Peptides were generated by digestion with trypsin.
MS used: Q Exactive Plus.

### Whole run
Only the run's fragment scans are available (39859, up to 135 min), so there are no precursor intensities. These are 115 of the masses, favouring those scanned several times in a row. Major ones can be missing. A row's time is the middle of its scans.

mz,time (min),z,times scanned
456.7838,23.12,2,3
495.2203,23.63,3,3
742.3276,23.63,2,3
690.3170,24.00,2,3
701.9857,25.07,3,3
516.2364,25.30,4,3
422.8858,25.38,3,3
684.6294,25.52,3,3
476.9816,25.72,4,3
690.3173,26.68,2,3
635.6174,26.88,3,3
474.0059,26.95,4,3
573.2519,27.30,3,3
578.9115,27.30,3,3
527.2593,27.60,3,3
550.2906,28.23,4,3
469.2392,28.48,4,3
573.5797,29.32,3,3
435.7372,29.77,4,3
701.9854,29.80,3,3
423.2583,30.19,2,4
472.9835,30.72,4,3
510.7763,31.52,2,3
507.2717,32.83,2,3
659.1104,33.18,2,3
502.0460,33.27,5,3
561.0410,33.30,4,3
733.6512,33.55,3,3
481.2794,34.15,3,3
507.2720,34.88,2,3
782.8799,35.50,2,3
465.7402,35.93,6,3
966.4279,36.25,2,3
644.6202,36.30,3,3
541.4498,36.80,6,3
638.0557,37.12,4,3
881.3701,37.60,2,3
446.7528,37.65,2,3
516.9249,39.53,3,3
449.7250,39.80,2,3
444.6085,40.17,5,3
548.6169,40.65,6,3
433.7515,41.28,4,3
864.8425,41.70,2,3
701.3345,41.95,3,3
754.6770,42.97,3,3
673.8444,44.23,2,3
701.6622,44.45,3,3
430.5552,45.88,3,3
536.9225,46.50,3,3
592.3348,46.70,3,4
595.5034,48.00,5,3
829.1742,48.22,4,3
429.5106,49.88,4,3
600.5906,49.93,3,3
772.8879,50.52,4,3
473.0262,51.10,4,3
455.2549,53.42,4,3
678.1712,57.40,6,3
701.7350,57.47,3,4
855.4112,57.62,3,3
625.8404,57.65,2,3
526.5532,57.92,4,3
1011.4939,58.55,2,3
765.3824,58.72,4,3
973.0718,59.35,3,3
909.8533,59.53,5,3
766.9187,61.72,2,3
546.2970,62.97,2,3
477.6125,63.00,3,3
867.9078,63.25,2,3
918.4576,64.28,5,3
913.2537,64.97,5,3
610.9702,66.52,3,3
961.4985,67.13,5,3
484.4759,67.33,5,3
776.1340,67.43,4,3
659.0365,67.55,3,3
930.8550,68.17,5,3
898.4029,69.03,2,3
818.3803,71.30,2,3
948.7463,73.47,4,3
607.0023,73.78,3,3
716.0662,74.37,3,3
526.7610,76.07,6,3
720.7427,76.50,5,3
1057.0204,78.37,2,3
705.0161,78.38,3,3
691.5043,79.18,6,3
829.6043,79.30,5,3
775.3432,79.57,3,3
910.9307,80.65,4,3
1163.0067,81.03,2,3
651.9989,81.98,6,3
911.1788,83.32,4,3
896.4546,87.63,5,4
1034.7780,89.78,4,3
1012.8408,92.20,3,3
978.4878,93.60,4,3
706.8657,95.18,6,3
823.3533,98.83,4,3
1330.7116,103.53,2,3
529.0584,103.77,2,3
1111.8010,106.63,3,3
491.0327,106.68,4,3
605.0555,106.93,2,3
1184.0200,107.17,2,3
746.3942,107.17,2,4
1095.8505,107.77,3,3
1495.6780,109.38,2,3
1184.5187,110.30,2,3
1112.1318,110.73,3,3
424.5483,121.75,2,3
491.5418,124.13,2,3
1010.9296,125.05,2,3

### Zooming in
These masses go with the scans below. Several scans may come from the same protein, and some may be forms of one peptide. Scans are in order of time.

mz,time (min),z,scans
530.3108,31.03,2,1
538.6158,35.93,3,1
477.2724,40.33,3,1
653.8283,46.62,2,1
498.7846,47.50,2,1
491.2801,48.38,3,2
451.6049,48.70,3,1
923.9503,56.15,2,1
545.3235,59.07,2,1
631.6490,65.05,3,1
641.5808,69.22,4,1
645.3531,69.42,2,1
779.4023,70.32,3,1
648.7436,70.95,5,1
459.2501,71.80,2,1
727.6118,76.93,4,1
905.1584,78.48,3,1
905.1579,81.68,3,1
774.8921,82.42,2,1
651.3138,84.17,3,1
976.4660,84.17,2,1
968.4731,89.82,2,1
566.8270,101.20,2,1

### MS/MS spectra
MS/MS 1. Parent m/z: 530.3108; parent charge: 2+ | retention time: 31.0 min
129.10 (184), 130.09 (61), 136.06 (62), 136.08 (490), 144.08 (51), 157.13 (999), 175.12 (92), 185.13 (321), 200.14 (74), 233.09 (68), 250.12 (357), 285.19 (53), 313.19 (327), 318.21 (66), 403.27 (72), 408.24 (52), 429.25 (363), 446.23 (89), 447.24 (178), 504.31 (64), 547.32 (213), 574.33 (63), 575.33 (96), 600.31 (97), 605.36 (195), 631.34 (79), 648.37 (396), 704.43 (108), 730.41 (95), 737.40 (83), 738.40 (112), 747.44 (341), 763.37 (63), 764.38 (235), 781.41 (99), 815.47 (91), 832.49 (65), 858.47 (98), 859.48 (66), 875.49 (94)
What each peak is:
* 318.21 = y2
* 547.32 = y5
* 648.37 = y6
* 747.44 = y7
* 875.49 = y8
* 185.13 = b2
* 313.19 = b3
* 129.10 = y1-H2O
* 130.09 = y1-NH3
* 429.25 = y4-NH3
* 631.34 = y6-NH3
* 730.41 = y7-NH3
* 858.47 = y8-NH3
* 157.13 = a2
* 285.19 = a3
Possible peptides:
  AIQVTTGAK(+43.01)K (confidence 0.90)

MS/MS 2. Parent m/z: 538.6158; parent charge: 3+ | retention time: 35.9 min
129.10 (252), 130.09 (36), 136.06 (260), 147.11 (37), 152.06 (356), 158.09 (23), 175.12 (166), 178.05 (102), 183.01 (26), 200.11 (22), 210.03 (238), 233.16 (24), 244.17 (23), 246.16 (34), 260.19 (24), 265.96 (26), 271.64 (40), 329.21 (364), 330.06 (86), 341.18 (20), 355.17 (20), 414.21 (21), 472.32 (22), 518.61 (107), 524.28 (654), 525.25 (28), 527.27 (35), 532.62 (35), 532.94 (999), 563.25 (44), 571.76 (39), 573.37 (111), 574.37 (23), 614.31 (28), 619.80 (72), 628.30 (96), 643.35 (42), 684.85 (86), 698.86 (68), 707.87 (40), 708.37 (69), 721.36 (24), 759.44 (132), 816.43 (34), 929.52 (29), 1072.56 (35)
What each peak is:
* 175.12 = y1
* 246.16 = y2
* 472.32 = y4
* 573.37 = y5
* 759.44 = y7
* 1072.56 = y10
* 643.35 = y12++
* 707.87 = y13++
* 200.11 = b1
* 271.64 = b4++
* 571.76 = b10++
* 628.30 = b11++
* 684.85 = b12++
* 158.09 = y1-NH3
* 698.86 = y13-H2O++
* 525.25 = b4-NH3
* 355.17 = b6-NH3++
* 563.25 = b10-NH3++
* 619.80 = b11-NH3++
* 532.62 = precursor-H2O+++
* 532.94 = precursor-NH3+++
* 708.37 = y13++ isotope
Possible peptides:
  (+43.01)-REGRPSEGETLIAR (confidence 0.85)
  another sequence or form (confidence 0.15)

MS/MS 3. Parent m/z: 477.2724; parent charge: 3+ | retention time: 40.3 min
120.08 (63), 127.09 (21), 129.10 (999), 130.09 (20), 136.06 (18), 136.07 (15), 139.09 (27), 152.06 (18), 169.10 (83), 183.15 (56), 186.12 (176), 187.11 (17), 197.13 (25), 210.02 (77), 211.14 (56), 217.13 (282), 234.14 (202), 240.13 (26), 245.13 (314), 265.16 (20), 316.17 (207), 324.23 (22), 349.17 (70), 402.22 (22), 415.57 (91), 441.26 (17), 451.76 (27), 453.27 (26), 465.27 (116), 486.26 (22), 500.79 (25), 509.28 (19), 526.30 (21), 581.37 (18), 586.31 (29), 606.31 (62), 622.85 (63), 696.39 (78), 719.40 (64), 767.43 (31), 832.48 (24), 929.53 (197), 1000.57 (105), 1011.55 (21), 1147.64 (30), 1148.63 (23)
What each peak is:
* 234.14 = y2
* 349.17 = y3
* 606.31 = y5
* 719.40 = y6
* 832.48 = y7
* 929.53 = y8
* 465.27 = y8++
* 1000.57 = y9
* 500.79 = y9++
* 1147.64 = y10
* 622.85 = y11++
* 415.57 = y11+++
* 186.12 = b2
* 129.10 = y1-H2O
* 130.09 = y1-NH3
* 169.10 = b2-NH3
* 316.17 = int. PFA
* 324.23 = int. PLL
* 453.27 = int. PLLE
* 486.26 = int. LEKN(+0.98)
* 526.30 = int. PFAPL
* 581.37 = int. PLLEK
* 696.39 = int. PLLEKN(+0.98)
* 120.08 = immonium F
Possible peptides:
  GKPFAPLLEKN(+0.98)SK (confidence 0.99)

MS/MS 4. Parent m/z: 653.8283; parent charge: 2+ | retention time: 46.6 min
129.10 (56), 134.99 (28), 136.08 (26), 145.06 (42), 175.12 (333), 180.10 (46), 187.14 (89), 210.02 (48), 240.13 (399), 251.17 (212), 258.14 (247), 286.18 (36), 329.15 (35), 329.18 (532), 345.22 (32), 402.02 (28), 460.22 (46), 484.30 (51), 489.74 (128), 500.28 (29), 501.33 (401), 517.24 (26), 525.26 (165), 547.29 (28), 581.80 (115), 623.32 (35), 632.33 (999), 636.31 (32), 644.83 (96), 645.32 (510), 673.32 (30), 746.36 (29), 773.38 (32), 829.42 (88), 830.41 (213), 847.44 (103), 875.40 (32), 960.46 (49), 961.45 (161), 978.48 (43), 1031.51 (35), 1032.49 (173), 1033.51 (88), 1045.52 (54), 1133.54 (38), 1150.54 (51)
What each peak is:
* 175.12 = y1
* 501.33 = y4
* 847.44 = y8
* 978.48 = y9
* 489.74 = y9++
* 525.26 = y10++
* 581.80 = y11++
* 145.06 = b1
* 258.14 = b2
* 329.18 = b3
* 460.22 = b4
* 484.30 = y4-NH3
* 773.38 = y7-NH3
* 829.42 = y8-H2O
* 830.41 = y8-NH3
* 960.46 = y9-H2O
* 961.45 = y9-NH3
* 1031.51 = y10-H2O
* 1032.49 = y10-NH3
* 240.13 = b2-H2O
* 644.83 = precursor-H2O++
* 645.32 = precursor-NH3++
Possible peptides:
  (+43.01)-TIAMGSSDGLRR (confidence 0.90)

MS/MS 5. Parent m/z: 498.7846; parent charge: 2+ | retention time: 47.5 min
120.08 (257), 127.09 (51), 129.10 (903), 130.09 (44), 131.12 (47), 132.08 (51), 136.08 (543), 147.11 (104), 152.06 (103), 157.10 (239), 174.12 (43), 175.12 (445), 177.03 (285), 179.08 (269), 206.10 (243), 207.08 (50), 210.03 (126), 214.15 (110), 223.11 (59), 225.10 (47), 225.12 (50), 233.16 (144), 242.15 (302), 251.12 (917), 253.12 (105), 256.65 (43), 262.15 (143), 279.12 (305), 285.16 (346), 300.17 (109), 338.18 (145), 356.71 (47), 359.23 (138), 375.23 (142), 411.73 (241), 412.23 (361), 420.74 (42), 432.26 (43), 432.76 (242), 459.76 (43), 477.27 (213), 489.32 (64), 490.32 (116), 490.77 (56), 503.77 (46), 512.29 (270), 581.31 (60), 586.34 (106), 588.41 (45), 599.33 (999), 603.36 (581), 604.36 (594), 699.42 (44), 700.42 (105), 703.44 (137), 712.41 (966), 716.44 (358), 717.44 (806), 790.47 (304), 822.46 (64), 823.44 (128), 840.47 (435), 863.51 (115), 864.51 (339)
What each peak is:
* 175.12 = y1
* 262.15 = y2
* 375.23 = y3
* 512.29 = y4
* 256.65 = y4++
* 599.33 = y5
* 300.17 = y5++
* 712.41 = y6
* 356.71 = y6++
* 840.47 = y7
* 420.74 = y7++
* 157.10 = b1
* 285.16 = b2
* 411.73 = b7++
* 581.31 = y5-H2O
* 823.44 = y7-NH3
* 412.23 = y7-NH3++
* 129.10 = a1
* 214.15 = int. QI-CO
* 225.10 = int. SH
* 242.15 = int. QI
* 338.18 = int. ISH
Possible peptides:
  (+43.01)-IQISHISR (confidence 0.90)

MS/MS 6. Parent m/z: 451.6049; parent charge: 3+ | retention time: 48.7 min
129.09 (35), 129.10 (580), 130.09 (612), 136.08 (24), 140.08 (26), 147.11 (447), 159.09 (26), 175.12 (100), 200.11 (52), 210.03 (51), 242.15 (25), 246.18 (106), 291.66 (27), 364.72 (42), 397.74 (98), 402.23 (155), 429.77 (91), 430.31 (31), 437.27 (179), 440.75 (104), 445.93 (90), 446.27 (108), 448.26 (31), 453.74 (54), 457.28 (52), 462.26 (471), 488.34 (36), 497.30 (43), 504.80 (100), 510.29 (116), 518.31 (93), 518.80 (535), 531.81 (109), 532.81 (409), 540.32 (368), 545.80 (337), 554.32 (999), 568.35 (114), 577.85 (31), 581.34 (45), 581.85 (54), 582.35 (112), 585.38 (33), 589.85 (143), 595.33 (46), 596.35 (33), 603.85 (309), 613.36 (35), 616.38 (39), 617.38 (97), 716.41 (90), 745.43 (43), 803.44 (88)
What each peak is:
* 147.11 = y1
* 246.18 = y2
* 430.31 = y4
* 200.11 = b1
* 291.66 = b4++
* 397.74 = b6++
* 462.26 = b7++
* 518.80 = b8++
* 554.32 = b9++
* 603.85 = b10++
* 129.10 = y1-H2O
* 130.09 = y1-NH3
* 568.35 = y10-H2O++
* 140.08 = b2-H2O++
* 453.74 = b7-NH3++
* 510.29 = b8-NH3++
* 545.80 = b9-NH3++
* 595.33 = b10-NH3++
* 445.93 = precursor-NH3+++
* 446.27 = precursor-NH3+++ isotope
Possible peptides:
  (+43.01)-RPERVIEIAVK (confidence 0.80)
  another sequence or form (confidence 0.20)

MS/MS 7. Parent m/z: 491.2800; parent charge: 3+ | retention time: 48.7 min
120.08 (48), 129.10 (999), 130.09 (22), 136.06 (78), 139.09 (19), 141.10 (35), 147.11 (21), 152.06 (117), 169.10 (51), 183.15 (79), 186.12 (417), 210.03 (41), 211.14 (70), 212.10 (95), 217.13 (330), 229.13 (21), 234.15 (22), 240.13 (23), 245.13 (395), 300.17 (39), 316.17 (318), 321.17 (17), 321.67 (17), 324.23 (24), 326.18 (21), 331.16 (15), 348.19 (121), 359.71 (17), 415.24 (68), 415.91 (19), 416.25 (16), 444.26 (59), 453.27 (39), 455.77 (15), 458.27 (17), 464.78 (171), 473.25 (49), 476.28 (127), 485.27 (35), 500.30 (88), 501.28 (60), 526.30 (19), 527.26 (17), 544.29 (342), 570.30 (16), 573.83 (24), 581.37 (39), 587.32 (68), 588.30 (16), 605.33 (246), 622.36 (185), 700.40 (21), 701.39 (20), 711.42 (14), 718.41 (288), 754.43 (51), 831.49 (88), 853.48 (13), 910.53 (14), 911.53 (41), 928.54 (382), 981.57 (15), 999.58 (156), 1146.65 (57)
What each peak is:
* 147.11 = y1
* 234.15 = y2
* 348.19 = y3
* 476.28 = y4
* 605.33 = y5
* 718.41 = y6
* 359.71 = y6++
* 831.49 = y7
* 416.25 = y7++
* 928.54 = y8
* 464.78 = y8++
* 999.58 = y9
* 500.30 = y9++
* 1146.65 = y10
* 573.83 = y10++
* 622.36 = y11++
* 415.24 = y11+++
* 229.13 = b2
* 326.18 = b3
* 473.25 = b4
* 544.29 = b5
* 321.17 = b6++
* 754.43 = b7
* 129.10 = y1-H2O
* 130.09 = y1-NH3
* 331.16 = y3-NH3
* 458.27 = y4-H2O
* 587.32 = y5-H2O
* 588.30 = y5-NH3
* 700.40 = y6-H2O
* 701.39 = y6-NH3
* 910.53 = y8-H2O
* 911.53 = y8-NH3
* 455.77 = y8-H2O++
* 981.57 = y9-H2O
* 212.10 = b2-NH3
* 527.26 = b5-NH3
* 485.27 = precursor-H2O+++
* 141.10 = int. AP-CO
* 169.10 = int. AP
* 183.15 = int. PL-CO
* 211.14 = int. PL
* 217.13 = int. PF-CO
* 245.13 = int. PF
* 316.17 = int. PFA
* 324.23 = int. PLL
* 444.26 = int. KPFA
* 453.27 = int. PLLE
* 526.30 = int. PFAPL
* 120.08 = immonium F
Possible peptides:
  (+43.01)-GKPFAPLLEKNSK (confidence 0.85)
  another sequence or form (confidence 0.15)

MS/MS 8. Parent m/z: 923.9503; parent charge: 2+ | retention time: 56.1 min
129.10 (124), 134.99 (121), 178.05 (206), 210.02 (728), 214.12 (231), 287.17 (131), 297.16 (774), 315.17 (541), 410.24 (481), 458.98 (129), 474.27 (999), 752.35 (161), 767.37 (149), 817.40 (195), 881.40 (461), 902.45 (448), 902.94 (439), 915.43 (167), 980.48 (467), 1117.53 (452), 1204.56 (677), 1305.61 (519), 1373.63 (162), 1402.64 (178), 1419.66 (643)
What each peak is:
* 474.27 = y4
* 752.35 = y6
* 881.40 = y7
* 980.48 = y8
* 1117.53 = y9
* 1204.56 = y10
* 1305.61 = y11
* 1419.66 = y12
* 817.40 = y14++
* 214.12 = b2
* 315.17 = b3
* 1373.63 = b12
* 1402.64 = y12-NH3
* 297.16 = b3-H2O
* 410.24 = b4-H2O
* 287.17 = a3
* 915.43 = precursor-NH3++
Possible peptides:
  (+43.01)-GITINTSHVEYDTPTR (confidence 0.80)
  another sequence or form (confidence 0.20)

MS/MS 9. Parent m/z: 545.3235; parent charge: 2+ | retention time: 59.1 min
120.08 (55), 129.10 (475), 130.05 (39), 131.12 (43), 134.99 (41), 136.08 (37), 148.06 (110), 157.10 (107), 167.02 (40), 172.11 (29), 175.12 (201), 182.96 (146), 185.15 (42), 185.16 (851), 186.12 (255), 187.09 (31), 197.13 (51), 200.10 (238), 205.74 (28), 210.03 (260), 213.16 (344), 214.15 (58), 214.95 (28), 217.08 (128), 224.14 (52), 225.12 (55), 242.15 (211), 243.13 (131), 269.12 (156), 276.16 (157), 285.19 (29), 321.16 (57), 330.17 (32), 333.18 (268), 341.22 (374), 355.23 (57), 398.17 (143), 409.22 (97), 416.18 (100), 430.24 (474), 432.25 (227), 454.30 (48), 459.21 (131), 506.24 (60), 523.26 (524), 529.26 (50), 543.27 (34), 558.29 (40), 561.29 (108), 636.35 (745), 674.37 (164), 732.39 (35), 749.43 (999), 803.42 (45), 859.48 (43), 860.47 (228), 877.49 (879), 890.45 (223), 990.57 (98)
What each peak is:
* 175.12 = y1
* 409.22 = y3
* 523.26 = y4
* 636.35 = y5
* 749.43 = y6
* 877.49 = y7
* 990.57 = y8
* 213.16 = b2
* 341.22 = b3
* 454.30 = b4
* 321.16 = y2-NH3
* 506.24 = y4-NH3
* 860.47 = y7-NH3
* 185.16 = a2
* 214.15 = int. LQ-CO
* 242.15 = int. LQ
* 355.23 = int. LQL
* 136.08 = immonium Y
Possible peptides:
  VLQLINAYR (confidence 0.99)

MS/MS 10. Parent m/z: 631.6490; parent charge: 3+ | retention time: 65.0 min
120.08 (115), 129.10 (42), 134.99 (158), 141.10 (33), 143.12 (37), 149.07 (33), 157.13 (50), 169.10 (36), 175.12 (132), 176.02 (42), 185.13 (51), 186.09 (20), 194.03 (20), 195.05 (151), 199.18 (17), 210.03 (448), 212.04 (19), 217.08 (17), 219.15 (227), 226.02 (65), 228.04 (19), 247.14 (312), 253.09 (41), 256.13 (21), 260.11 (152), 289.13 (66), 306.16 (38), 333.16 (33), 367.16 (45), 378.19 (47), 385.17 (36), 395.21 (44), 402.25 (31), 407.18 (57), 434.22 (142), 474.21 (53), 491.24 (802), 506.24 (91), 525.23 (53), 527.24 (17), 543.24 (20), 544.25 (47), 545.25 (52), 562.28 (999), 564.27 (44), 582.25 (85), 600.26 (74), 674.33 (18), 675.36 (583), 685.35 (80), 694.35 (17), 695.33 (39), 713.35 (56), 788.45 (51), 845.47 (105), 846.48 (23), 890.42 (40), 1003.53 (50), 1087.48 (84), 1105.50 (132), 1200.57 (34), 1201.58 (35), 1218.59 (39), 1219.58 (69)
What each peak is:
* 175.12 = y1
* 306.16 = y2
* 434.22 = y4
* 491.24 = y5
* 562.28 = y6
* 675.36 = y7
* 788.45 = y8
* 845.47 = y9
* 1003.53 = y11
* 694.35 = y15++
* 247.14 = b2
* 378.19 = b3
* 506.24 = b4
* 674.33 = b6
* 1105.50 = b11
* 1218.59 = b12
* 289.13 = y2-NH3
* 474.21 = y5-NH3
* 545.25 = y6-NH3
* 685.35 = y15-H2O++
* 1087.48 = b11-H2O
* 1200.57 = b12-H2O
* 219.15 = a2
* 141.10 = int. PA-CO
* 157.13 = int. IA-CO
* 169.10 = int. PA
* 185.13 = int. IA
* 186.09 = int. AGG
* 217.08 = int. SE
* 256.13 = int. PAS
* 260.11 = int. MQ
* 385.17 = int. PASE
* 407.18 = int. FMQ
* 543.24 = int. PASEGT
* 120.08 = immonium F
* 1201.58 = b12-H2O isotope
Possible peptides:
  VFMQPASEGTGIIAGGAMR (confidence 0.99)

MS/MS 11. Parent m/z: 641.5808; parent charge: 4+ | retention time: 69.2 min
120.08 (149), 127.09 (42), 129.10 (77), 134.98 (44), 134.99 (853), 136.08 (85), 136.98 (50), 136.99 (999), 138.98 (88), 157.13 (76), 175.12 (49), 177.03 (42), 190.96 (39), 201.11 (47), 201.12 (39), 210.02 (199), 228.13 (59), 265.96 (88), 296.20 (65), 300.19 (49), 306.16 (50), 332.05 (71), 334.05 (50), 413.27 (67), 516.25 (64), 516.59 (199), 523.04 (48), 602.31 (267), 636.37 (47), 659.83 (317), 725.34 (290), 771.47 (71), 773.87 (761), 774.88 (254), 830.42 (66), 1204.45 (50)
What each peak is:
* 175.12 = y1
* 602.31 = y10++
* 659.83 = y11++
* 725.34 = y12++
* 773.87 = y13++
* 516.25 = y13+++
* 830.42 = y14++
* 201.12 = b2
* 413.27 = b4
* 296.20 = b3-H2O
* 300.19 = int. SLV
* 136.08 = immonium Y
Possible peptides:
  ISLVVNYDIPMDSESYVHRIGR (confidence 0.90)

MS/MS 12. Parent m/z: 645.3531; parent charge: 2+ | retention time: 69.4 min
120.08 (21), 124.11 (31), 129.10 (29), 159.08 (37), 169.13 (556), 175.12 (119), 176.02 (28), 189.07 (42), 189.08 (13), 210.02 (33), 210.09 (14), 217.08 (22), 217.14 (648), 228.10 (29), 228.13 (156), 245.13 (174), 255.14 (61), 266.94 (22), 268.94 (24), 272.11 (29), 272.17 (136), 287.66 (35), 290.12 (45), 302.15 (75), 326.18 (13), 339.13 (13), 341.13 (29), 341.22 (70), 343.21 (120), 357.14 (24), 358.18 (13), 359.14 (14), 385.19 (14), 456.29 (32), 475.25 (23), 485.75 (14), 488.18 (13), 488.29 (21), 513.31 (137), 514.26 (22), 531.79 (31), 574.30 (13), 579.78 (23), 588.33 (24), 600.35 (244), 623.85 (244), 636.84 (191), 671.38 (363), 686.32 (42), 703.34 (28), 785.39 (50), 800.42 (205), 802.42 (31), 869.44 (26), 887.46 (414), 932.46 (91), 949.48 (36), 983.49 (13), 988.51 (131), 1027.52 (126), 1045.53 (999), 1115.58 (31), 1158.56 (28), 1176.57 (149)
What each peak is:
* 175.12 = y1
* 574.30 = y4
* 703.34 = y5
* 802.42 = y6
* 949.48 = y7
* 475.25 = y7++
* 531.79 = y8++
* 588.33 = y9++
* 228.13 = b2
* 341.22 = b3
* 488.29 = b4
* 1115.58 = b9
* 686.32 = y5-NH3
* 785.39 = y6-NH3
* 932.46 = y7-NH3
* 636.84 = precursor-NH3++
* 120.08 = immonium F
Possible peptides:
  (+43.01)-ALLFVENRER (confidence 0.70)
  another sequence or form (confidence 0.30)

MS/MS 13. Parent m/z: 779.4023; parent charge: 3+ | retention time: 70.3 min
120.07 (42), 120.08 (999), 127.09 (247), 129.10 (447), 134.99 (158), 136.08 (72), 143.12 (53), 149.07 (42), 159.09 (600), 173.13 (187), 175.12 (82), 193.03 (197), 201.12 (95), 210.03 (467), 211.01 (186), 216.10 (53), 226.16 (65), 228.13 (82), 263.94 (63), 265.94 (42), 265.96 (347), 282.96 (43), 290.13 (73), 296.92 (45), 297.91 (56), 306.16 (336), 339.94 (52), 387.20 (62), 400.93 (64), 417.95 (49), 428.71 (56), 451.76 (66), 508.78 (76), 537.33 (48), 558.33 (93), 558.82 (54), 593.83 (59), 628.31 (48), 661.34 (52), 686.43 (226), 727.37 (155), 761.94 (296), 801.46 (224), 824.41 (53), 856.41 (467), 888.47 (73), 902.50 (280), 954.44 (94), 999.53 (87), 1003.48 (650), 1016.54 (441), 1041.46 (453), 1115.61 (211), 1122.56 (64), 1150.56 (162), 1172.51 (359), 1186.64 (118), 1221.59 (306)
What each peak is: nothing assigned
Possible peptides: unknown

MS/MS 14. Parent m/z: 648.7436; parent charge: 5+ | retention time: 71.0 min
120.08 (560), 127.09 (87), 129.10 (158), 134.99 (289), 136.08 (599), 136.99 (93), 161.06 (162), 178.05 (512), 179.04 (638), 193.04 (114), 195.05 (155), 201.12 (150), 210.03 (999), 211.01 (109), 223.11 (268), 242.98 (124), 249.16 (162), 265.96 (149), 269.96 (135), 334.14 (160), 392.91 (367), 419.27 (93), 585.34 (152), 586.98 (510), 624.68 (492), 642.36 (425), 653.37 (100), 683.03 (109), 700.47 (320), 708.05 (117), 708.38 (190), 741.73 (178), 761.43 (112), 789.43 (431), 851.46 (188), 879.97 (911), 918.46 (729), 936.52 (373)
What each peak is:
* 700.47 = y6
* 419.27 = y7++
* 851.46 = y15++
* 879.97 = y16++
* 586.98 = y16+++
* 936.52 = y17++
* 624.68 = y17+++
* 708.05 = y19+++
* 741.73 = y20+++
* 585.34 = b5
* 642.36 = b6
* 789.43 = b7
* 918.46 = b8
* 201.12 = int. VT
* 334.14 = int. GFE
* 120.08 = immonium F
* 136.08 = immonium Y
* 708.38 = y19+++ isotope
Possible peptides:
  VRLTN(+0.98)GFEVTSYIGGEGHNLQEHSVILIR (confidence 0.85)
  another sequence or form (confidence 0.15)

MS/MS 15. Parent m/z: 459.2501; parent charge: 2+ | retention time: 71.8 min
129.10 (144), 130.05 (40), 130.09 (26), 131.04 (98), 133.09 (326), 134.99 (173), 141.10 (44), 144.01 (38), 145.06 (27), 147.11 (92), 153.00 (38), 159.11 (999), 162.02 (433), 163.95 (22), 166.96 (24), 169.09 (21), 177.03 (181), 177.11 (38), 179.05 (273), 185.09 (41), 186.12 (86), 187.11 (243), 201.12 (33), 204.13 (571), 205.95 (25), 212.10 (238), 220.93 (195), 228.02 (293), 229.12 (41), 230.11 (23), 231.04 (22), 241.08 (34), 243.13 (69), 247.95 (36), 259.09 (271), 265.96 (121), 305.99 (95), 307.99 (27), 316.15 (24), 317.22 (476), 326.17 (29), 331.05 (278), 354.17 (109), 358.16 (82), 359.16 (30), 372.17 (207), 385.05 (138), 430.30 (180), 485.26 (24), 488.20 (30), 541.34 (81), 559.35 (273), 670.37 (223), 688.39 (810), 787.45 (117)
What each peak is:
* 147.11 = y1
* 204.13 = y2
* 317.22 = y3
* 430.30 = y4
* 559.35 = y5
* 688.39 = y6
* 787.45 = y7
* 131.04 = b1
* 230.11 = b2
* 359.16 = b3
* 488.20 = b4
* 129.10 = y1-H2O
* 130.09 = y1-NH3
* 186.12 = y2-H2O
* 187.11 = y2-NH3
* 541.34 = y5-H2O
* 670.37 = y6-H2O
* 212.10 = b2-H2O
* 201.12 = int. VE-CO
* 229.12 = int. VE
* 241.08 = int. EE-H2O
* 243.13 = int. EI
* 259.09 = int. EE
* 354.17 = int. EEI-H2O
* 358.16 = int. VEE
* 372.17 = int. EEI
* 485.26 = int. EEIL
Possible peptides:
  (+43.01)-SVEEILGK (confidence 0.90)

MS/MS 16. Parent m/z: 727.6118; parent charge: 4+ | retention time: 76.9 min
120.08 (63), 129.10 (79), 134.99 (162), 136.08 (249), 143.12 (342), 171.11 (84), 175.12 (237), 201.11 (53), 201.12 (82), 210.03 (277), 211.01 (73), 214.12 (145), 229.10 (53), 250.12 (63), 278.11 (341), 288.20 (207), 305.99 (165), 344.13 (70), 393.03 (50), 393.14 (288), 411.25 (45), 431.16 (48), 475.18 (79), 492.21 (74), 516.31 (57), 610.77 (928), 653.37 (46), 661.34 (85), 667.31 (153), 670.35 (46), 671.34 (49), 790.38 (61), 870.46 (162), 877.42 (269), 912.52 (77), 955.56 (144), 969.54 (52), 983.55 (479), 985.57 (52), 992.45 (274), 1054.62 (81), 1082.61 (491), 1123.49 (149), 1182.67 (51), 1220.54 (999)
What each peak is:
* 175.12 = y1
* 411.25 = y3
* 661.34 = y5
* 790.38 = y6
* 877.42 = y7
* 992.45 = y8
* 1123.49 = y9
* 1220.54 = y10
* 610.77 = y10++
* 667.31 = y11++
* 171.11 = b2
* 670.35 = b6
* 870.46 = b8
* 983.55 = b9
* 1082.61 = b10
* 143.12 = a2
* 955.56 = a9
* 1054.62 = a10
* 201.11 = int. PM-CO
* 201.12 = int. IS
* 214.12 = int. VN
* 229.10 = int. PM
* 250.12 = int. NY-CO
* 278.11 = int. NY
* 344.13 = int. PMD
* 393.14 = int. NYD
* 431.16 = int. PMDS
* 492.21 = int. VNYD
* 136.08 = immonium Y
Possible peptides:
  GLDVERISLVVNYDIPMDSESYVHR isolated at M+1 (confidence 0.80)
  GLDVERISLVVN(+0.98)YDIPMDSESYVHR (confidence 0.20)
Deamidation and a 13C precursor both add about 1 Da.

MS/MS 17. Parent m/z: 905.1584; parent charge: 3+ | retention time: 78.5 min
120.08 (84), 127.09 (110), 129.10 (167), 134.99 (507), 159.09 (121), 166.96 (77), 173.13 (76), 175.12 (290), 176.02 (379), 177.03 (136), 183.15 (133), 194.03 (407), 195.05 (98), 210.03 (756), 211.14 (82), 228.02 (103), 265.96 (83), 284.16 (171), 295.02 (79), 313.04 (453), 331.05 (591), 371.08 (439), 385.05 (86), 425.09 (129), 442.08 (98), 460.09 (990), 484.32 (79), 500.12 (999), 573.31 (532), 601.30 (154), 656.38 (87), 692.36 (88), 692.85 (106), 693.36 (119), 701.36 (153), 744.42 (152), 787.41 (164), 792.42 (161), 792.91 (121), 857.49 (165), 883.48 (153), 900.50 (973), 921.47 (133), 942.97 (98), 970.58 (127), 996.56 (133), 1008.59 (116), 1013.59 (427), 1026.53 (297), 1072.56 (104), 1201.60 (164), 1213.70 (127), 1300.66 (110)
What each peak is:
* 175.12 = y1
* 573.31 = y5
* 744.42 = y6
* 1013.59 = y9
* 1213.70 = y11
* 656.38 = b6
* 787.41 = b7
* 900.50 = b8
* 1072.56 = b10
* 1201.60 = b11
* 601.30 = b11++
* 1300.66 = b12
* 701.36 = b13++
* 996.56 = y9-NH3
* 120.08 = b2-NH3++
* 883.48 = b8-NH3
* 692.36 = b13-H2O++
* 692.85 = b13-NH3++
* 792.42 = b15-H2O++
* 792.91 = b15-NH3++
Possible peptides:
  RVGETLMIGDEVTVTVLGVK(+43.01)GNQVR (confidence 0.85)
  another sequence or form (confidence 0.15)

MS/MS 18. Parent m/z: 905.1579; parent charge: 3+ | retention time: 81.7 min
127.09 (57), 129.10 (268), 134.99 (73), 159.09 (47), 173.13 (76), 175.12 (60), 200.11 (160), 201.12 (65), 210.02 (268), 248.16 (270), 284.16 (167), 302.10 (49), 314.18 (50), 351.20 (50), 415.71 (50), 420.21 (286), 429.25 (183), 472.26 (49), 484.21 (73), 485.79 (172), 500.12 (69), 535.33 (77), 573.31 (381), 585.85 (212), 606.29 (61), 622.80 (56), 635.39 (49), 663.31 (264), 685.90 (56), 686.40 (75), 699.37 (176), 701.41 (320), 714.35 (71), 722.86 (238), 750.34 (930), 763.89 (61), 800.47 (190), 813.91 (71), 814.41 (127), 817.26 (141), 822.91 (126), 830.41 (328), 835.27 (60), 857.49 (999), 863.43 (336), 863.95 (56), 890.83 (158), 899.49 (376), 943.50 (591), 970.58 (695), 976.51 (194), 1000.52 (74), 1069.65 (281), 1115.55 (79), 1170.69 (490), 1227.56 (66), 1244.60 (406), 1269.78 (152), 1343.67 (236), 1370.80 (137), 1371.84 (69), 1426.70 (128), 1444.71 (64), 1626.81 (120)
What each peak is: nothing assigned
Possible peptides: no peptide assigned

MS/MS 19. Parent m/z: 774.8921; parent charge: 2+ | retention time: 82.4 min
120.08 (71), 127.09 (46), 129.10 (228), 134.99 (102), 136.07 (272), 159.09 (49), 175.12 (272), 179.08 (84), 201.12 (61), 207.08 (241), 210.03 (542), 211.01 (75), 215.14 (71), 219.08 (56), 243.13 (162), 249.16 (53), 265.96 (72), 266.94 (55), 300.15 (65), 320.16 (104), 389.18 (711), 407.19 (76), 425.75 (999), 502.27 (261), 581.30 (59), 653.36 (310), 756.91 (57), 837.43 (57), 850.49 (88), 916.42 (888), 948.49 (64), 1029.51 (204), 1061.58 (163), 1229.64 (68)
What each peak is:
* 916.42 = y7
* 1029.51 = y8
* 207.08 = b1
* 320.16 = b2
* 407.19 = b3
* 389.18 = b3-H2O
* 502.27 = b4-H2O
* 179.08 = a1
* 201.12 = int. LS
* 136.07 = immonium Y
Possible peptides:
  (+43.01)-YLSLLPYTDRHQ (confidence 0.40)
  another sequence or form (confidence 0.60)

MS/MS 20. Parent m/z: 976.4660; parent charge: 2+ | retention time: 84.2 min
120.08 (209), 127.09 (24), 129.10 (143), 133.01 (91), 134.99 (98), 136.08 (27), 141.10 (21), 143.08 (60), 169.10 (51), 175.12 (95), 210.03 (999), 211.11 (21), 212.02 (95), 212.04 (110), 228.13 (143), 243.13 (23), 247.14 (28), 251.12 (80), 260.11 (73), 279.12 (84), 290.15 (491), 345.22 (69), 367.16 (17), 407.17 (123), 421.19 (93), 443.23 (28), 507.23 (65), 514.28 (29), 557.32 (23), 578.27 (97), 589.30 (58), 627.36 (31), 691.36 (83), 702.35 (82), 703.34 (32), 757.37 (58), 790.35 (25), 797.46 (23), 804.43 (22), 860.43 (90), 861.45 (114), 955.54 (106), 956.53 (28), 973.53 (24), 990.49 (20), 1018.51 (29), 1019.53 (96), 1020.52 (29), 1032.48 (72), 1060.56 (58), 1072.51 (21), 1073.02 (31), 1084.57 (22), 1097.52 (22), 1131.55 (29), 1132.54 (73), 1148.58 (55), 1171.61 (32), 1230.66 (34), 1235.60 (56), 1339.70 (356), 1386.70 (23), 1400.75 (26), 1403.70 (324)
What each peak is:
* 175.12 = y1
* 507.23 = y5
* 578.27 = y6
* 691.36 = y7
* 804.43 = y8
* 861.45 = y9
* 1019.53 = y11
* 1148.58 = y12
* 1235.60 = y13
* 1403.70 = y15
* 702.35 = y15++
* 143.08 = b1
* 290.15 = b2
* 421.19 = b3
* 443.23 = y5-CH4SO
* 797.46 = y9-CH4SO
* 1084.57 = y12-CH4SO
* 1131.55 = y12-NH3
* 1171.61 = y13-CH4SO
* 1339.70 = y15-CH4SO
* 757.37 = y16-H2O++
* 407.17 = int. FMQ
* 120.08 = immonium F
Possible peptides:
  (+43.01)-VFMQPASEGTGIIAGGAM(+15.99)R (confidence 0.85)
  another sequence or form (confidence 0.15)

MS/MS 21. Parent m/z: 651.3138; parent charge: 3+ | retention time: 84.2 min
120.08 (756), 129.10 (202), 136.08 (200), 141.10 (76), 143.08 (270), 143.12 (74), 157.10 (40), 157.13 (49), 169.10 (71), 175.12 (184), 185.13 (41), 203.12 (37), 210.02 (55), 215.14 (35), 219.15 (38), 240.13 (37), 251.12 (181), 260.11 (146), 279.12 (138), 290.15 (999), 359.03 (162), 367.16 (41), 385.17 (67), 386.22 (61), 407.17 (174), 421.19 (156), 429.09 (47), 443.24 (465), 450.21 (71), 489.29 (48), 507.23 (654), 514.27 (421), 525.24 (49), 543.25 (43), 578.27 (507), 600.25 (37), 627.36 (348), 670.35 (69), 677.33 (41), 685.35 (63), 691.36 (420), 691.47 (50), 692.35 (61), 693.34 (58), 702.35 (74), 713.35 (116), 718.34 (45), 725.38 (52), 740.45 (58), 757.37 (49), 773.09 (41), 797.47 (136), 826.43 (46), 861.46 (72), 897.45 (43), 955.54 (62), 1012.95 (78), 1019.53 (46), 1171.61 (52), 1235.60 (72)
Same neutral mass as scan 20, at another charge and at about the same time. The peaks in common include that scan's y1, y5, y6, y7, y9, y11, y13 and y15++.
What each peak is:
* 175.12 = y1
* 450.21 = y4
* 507.23 = y5
* 578.27 = y6
* 691.36 = y7
* 861.46 = y9
* 1019.53 = y11
* 1235.60 = y13
* 702.35 = y15++
* 143.08 = b1
* 290.15 = b2
* 421.19 = b3
* 386.22 = y4-CH4SO
* 443.24 = y5-CH4SO
* 514.27 = y6-CH4SO
* 627.36 = y7-CH4SO
* 797.47 = y9-CH4SO
* 1171.61 = y13-CH4SO
* 670.35 = y15-CH4SO++
* 693.34 = y15-H2O++
* 757.37 = y16-H2O++
* 141.10 = int. PA-CO
* 157.13 = int. IA-CO
* 169.10 = int. PA
* 185.13 = int. IA
* 251.12 = int. FM-CO
* 260.11 = int. MQ
* 279.12 = int. FM
* 385.17 = int. PASE
* 407.17 = int. FMQ
* 120.08 = immonium F
Possible peptides:
  (+43.01)-VFMQPASEGTGIIAGGAM(+15.99)R (confidence 0.85)
  another sequence or form (confidence 0.15)

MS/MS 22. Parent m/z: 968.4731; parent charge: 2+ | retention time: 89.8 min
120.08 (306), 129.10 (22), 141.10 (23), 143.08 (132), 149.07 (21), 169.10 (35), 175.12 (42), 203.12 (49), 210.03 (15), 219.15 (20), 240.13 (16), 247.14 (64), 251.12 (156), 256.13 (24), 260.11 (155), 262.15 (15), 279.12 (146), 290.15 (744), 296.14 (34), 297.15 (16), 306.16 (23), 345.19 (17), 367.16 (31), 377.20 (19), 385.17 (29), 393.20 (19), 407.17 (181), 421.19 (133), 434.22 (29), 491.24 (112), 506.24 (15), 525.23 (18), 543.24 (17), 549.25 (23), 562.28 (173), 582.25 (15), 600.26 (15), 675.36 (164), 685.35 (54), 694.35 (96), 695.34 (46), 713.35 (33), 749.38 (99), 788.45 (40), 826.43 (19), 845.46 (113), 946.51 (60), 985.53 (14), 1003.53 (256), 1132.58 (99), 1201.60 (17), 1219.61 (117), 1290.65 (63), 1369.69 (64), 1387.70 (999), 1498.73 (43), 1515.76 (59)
Relative to scan 20, the neutral mass is about 15.99 Da lighter. The peaks in common include scan 20's b1, b2, b3 and y1. Moved by the same mass: scan 20's y5 to 491.24, y6 to 562.28, y7 to 675.36, y8 to 788.45, y9 to 845.46.
What each peak is:
* 175.12 = y1
* 306.16 = y2
* 377.20 = y3
* 434.22 = y4
* 491.24 = y5
* 562.28 = y6
* 675.36 = y7
* 788.45 = y8
* 845.46 = y9
* 946.51 = y10
* 1003.53 = y11
* 1132.58 = y12
* 1219.61 = y13
* 1290.65 = y14
* 1387.70 = y15
* 694.35 = y15++
* 1515.76 = y16
* 143.08 = b1
* 290.15 = b2
* 421.19 = b3
* 549.25 = b4
* 985.53 = y11-H2O
* 1201.60 = y13-H2O
* 1369.69 = y15-H2O
* 685.35 = y15-H2O++
* 1498.73 = y16-NH3
* 749.38 = y16-H2O++
* 262.15 = a2
* 393.20 = a3
* 141.10 = int. PA-CO
* 169.10 = int. PA
* 251.12 = int. FM-CO
* 256.13 = int. PAS
* 260.11 = int. MQ
* 279.12 = int. FM
* 297.15 = int. QPA
* 385.17 = int. PASE
* 407.17 = int. FMQ
* 543.24 = int. PASEGT
* 120.08 = immonium F
Possible peptides:
  (+43.01)-VFMQPASEGTGIIAGGAMR (confidence 0.85)
  another sequence or form (confidence 0.15)

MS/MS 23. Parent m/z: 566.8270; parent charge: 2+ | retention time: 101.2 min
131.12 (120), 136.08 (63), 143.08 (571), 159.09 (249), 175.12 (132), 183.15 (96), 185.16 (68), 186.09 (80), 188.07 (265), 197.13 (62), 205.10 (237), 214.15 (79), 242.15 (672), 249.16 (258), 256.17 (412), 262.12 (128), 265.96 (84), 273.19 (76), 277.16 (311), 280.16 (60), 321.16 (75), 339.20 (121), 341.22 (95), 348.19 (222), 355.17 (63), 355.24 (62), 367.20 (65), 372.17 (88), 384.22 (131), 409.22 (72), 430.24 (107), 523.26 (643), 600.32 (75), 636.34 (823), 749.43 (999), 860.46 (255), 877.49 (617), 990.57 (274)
Compared with scan 9, the neutral mass is about 43.01 Da heavier. The peaks in common include scan 9's y1, y4, y5, y6, y7 and y8. Shifted by that mass: that scan's b2 to 256.17, b3 to 384.22.
What each peak is:
* 175.12 = y1
* 523.26 = y4
* 636.34 = y5
* 749.43 = y6
* 877.49 = y7
* 990.57 = y8
* 143.08 = b1
* 256.17 = b2
* 384.22 = b3
* 321.16 = y2-NH3
* 860.46 = y7-NH3
* 367.20 = b3-NH3
* 186.09 = int. NA
* 214.15 = int. LQ-CO
* 242.15 = int. LQ
* 341.22 = int. LIN
* 355.24 = int. LQL
* 136.08 = immonium Y
Possible peptides:
  (+43.01)-VLQLINAYR (confidence 0.85)
  another sequence or form (confidence 0.15)

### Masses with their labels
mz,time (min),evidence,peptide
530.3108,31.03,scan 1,AIQVTTGAK(+43.01)K
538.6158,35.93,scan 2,(+43.01)-REGRPSEGETLIAR
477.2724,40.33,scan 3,GKPFAPLLEKN(+0.98)SK
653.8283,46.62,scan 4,(+43.01)-TIAMGSSDGLRR
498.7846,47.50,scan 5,(+43.01)-IQISHISR
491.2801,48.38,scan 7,(+43.01)-GKPFAPLLEKNSK
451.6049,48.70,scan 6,(+43.01)-RPERVIEIAVK (uncertain)
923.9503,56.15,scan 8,(+43.01)-GITINTSHVEYDTPTR (uncertain)
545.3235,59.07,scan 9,VLQLINAYR
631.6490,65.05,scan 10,VFMQPASEGTGIIAGGAMR
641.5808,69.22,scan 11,ISLVVNYDIPMDSESYVHRIGR
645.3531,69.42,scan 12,(+43.01)-ALLFVENRER (uncertain)
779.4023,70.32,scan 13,unassigned
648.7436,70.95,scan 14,VRLTN(+0.98)GFEVTSYIGGEGHNLQEHSVILIR
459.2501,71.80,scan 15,(+43.01)-SVEEILGK
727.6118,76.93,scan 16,GLDVERISLVVNYDIPMDSESYVHR isolated at M+1 (uncertain)
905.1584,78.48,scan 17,RVGETLMIGDEVTVTVLGVK(+43.01)GNQVR
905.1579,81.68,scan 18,unassigned
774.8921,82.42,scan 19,(+43.01)-YLSLLPYTDRHQ (only a guess)
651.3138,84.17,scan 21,(+43.01)-VFMQPASEGTGIIAGGAM(+15.99)R
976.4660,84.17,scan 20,(+43.01)-VFMQPASEGTGIIAGGAM(+15.99)R
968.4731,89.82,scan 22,(+43.01)-VFMQPASEGTGIIAGGAMR
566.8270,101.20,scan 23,(+43.01)-VLQLINAYR